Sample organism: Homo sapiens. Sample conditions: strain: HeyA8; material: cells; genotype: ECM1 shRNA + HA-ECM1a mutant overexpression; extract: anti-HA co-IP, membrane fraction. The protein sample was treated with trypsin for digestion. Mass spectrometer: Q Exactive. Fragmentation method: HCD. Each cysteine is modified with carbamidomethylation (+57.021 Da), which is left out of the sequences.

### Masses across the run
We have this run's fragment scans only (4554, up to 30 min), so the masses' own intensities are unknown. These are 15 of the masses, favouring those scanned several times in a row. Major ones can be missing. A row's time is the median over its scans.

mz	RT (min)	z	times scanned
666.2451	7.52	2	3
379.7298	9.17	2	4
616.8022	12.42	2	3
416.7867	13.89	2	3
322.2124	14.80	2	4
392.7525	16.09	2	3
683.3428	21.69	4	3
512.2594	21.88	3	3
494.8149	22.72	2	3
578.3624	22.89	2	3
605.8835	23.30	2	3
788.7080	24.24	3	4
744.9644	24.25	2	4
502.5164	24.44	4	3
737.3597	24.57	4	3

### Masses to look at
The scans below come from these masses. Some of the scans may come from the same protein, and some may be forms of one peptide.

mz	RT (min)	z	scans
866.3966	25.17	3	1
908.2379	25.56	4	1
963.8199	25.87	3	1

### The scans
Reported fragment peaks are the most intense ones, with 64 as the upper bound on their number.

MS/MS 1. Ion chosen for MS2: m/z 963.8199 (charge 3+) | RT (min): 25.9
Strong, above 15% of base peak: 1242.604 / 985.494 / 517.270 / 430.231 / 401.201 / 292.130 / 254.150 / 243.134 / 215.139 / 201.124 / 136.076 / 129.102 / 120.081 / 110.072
Hits: {"ASLEIEYQVLDGAGLDIDFHLASPEGK via the M+2 peak": "60%", "other": "40%"}
Protein: Transmembrane emp24 domain-containing protein 5 (TMED5, Q9Y3A6), if the peptide is right
Identified fragments: 430.231 [y4+], 517.270 [y5+ +S], 985.494 [y9+], 401.201 [b4+], 129.102 [y1-H2O+], 254.150 [b3-H2O+], 201.124 [int(SL)], 215.139 [int(LE-CO)], 243.134 [int(LE)], 292.130 [int(YQ)], 110.072 [immonium H], 120.081 [immonium F], 136.076 [immonium Y]

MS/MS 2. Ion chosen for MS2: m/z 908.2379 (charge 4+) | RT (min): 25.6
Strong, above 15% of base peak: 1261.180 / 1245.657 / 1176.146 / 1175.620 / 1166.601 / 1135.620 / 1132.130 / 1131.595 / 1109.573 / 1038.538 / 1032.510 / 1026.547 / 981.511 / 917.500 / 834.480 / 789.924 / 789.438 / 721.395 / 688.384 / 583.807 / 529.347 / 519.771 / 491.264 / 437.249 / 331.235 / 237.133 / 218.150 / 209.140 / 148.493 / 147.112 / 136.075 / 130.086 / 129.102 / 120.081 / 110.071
Hits: {"HVTVIGGGLM[Oxidation]GAGIAQVAAATGHTVVLVDQTEDILAK via the M+1 peak": "55%", "HVTVIGGGLM[Oxidation]GAGIAQ[Deamidated]VAAATGHTVVLVDQTEDILAK": "30%", "other": "15%"}
Protein: Hydroxyacyl-coenzyme A dehydrogenase, mitochondrial (HADH, Q16836)
Identified fragments, taking the likeliest candidate: 147.112 [y1+ +K], 218.150 [y2+ +A], 331.235 [y3+ +L], 688.384 [y6+ +EDI], 789.438 [y7+ +T], 917.500 [y8+ +Q], 1032.510 [y9+ +D], 1131.595 [y10+ +V], 1026.547 [y20++], 1175.620 [y23++ +AQV], 237.133 [b2+ +HV], 437.249 [b4+ +TV], 721.395 [b8+], 834.480 [b9+ +L], 981.511 [b10+ +M[Oxidation]], 491.264 [b10++], 1038.538 [b11+ +G], 519.771 [b11++], 1109.573 [b12+ +A], 1166.601 [b13+ +G], 583.807 [b13++], 129.102 [y1-H2O+], 130.086 [y1-NH3+], 209.140 [a2+], 110.071 [immonium H]

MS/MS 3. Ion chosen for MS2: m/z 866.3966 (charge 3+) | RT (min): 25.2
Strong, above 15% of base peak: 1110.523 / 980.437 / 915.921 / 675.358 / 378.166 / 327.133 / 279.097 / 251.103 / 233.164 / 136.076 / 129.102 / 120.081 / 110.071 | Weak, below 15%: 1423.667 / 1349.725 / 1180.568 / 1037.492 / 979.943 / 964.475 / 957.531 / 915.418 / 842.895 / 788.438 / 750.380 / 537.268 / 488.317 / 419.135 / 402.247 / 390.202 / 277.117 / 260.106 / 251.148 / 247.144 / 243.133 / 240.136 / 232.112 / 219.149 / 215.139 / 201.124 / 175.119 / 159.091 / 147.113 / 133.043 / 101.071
Hits: no reliable match

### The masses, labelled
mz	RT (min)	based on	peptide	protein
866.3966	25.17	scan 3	not assigned	-
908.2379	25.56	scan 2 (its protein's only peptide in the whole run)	HVTVIGGGLM[Oxidation]GAGIAQVAAATGHTVVLVDQTEDILAK via the M+1 peak (uncertain)	HADH (rests on one peptide)
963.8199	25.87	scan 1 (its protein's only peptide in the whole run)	ASLEIEYQVLDGAGLDIDFHLASPEGK via the M+2 peak (uncertain)	TMED5, if the peptide is right (rests on one peptide)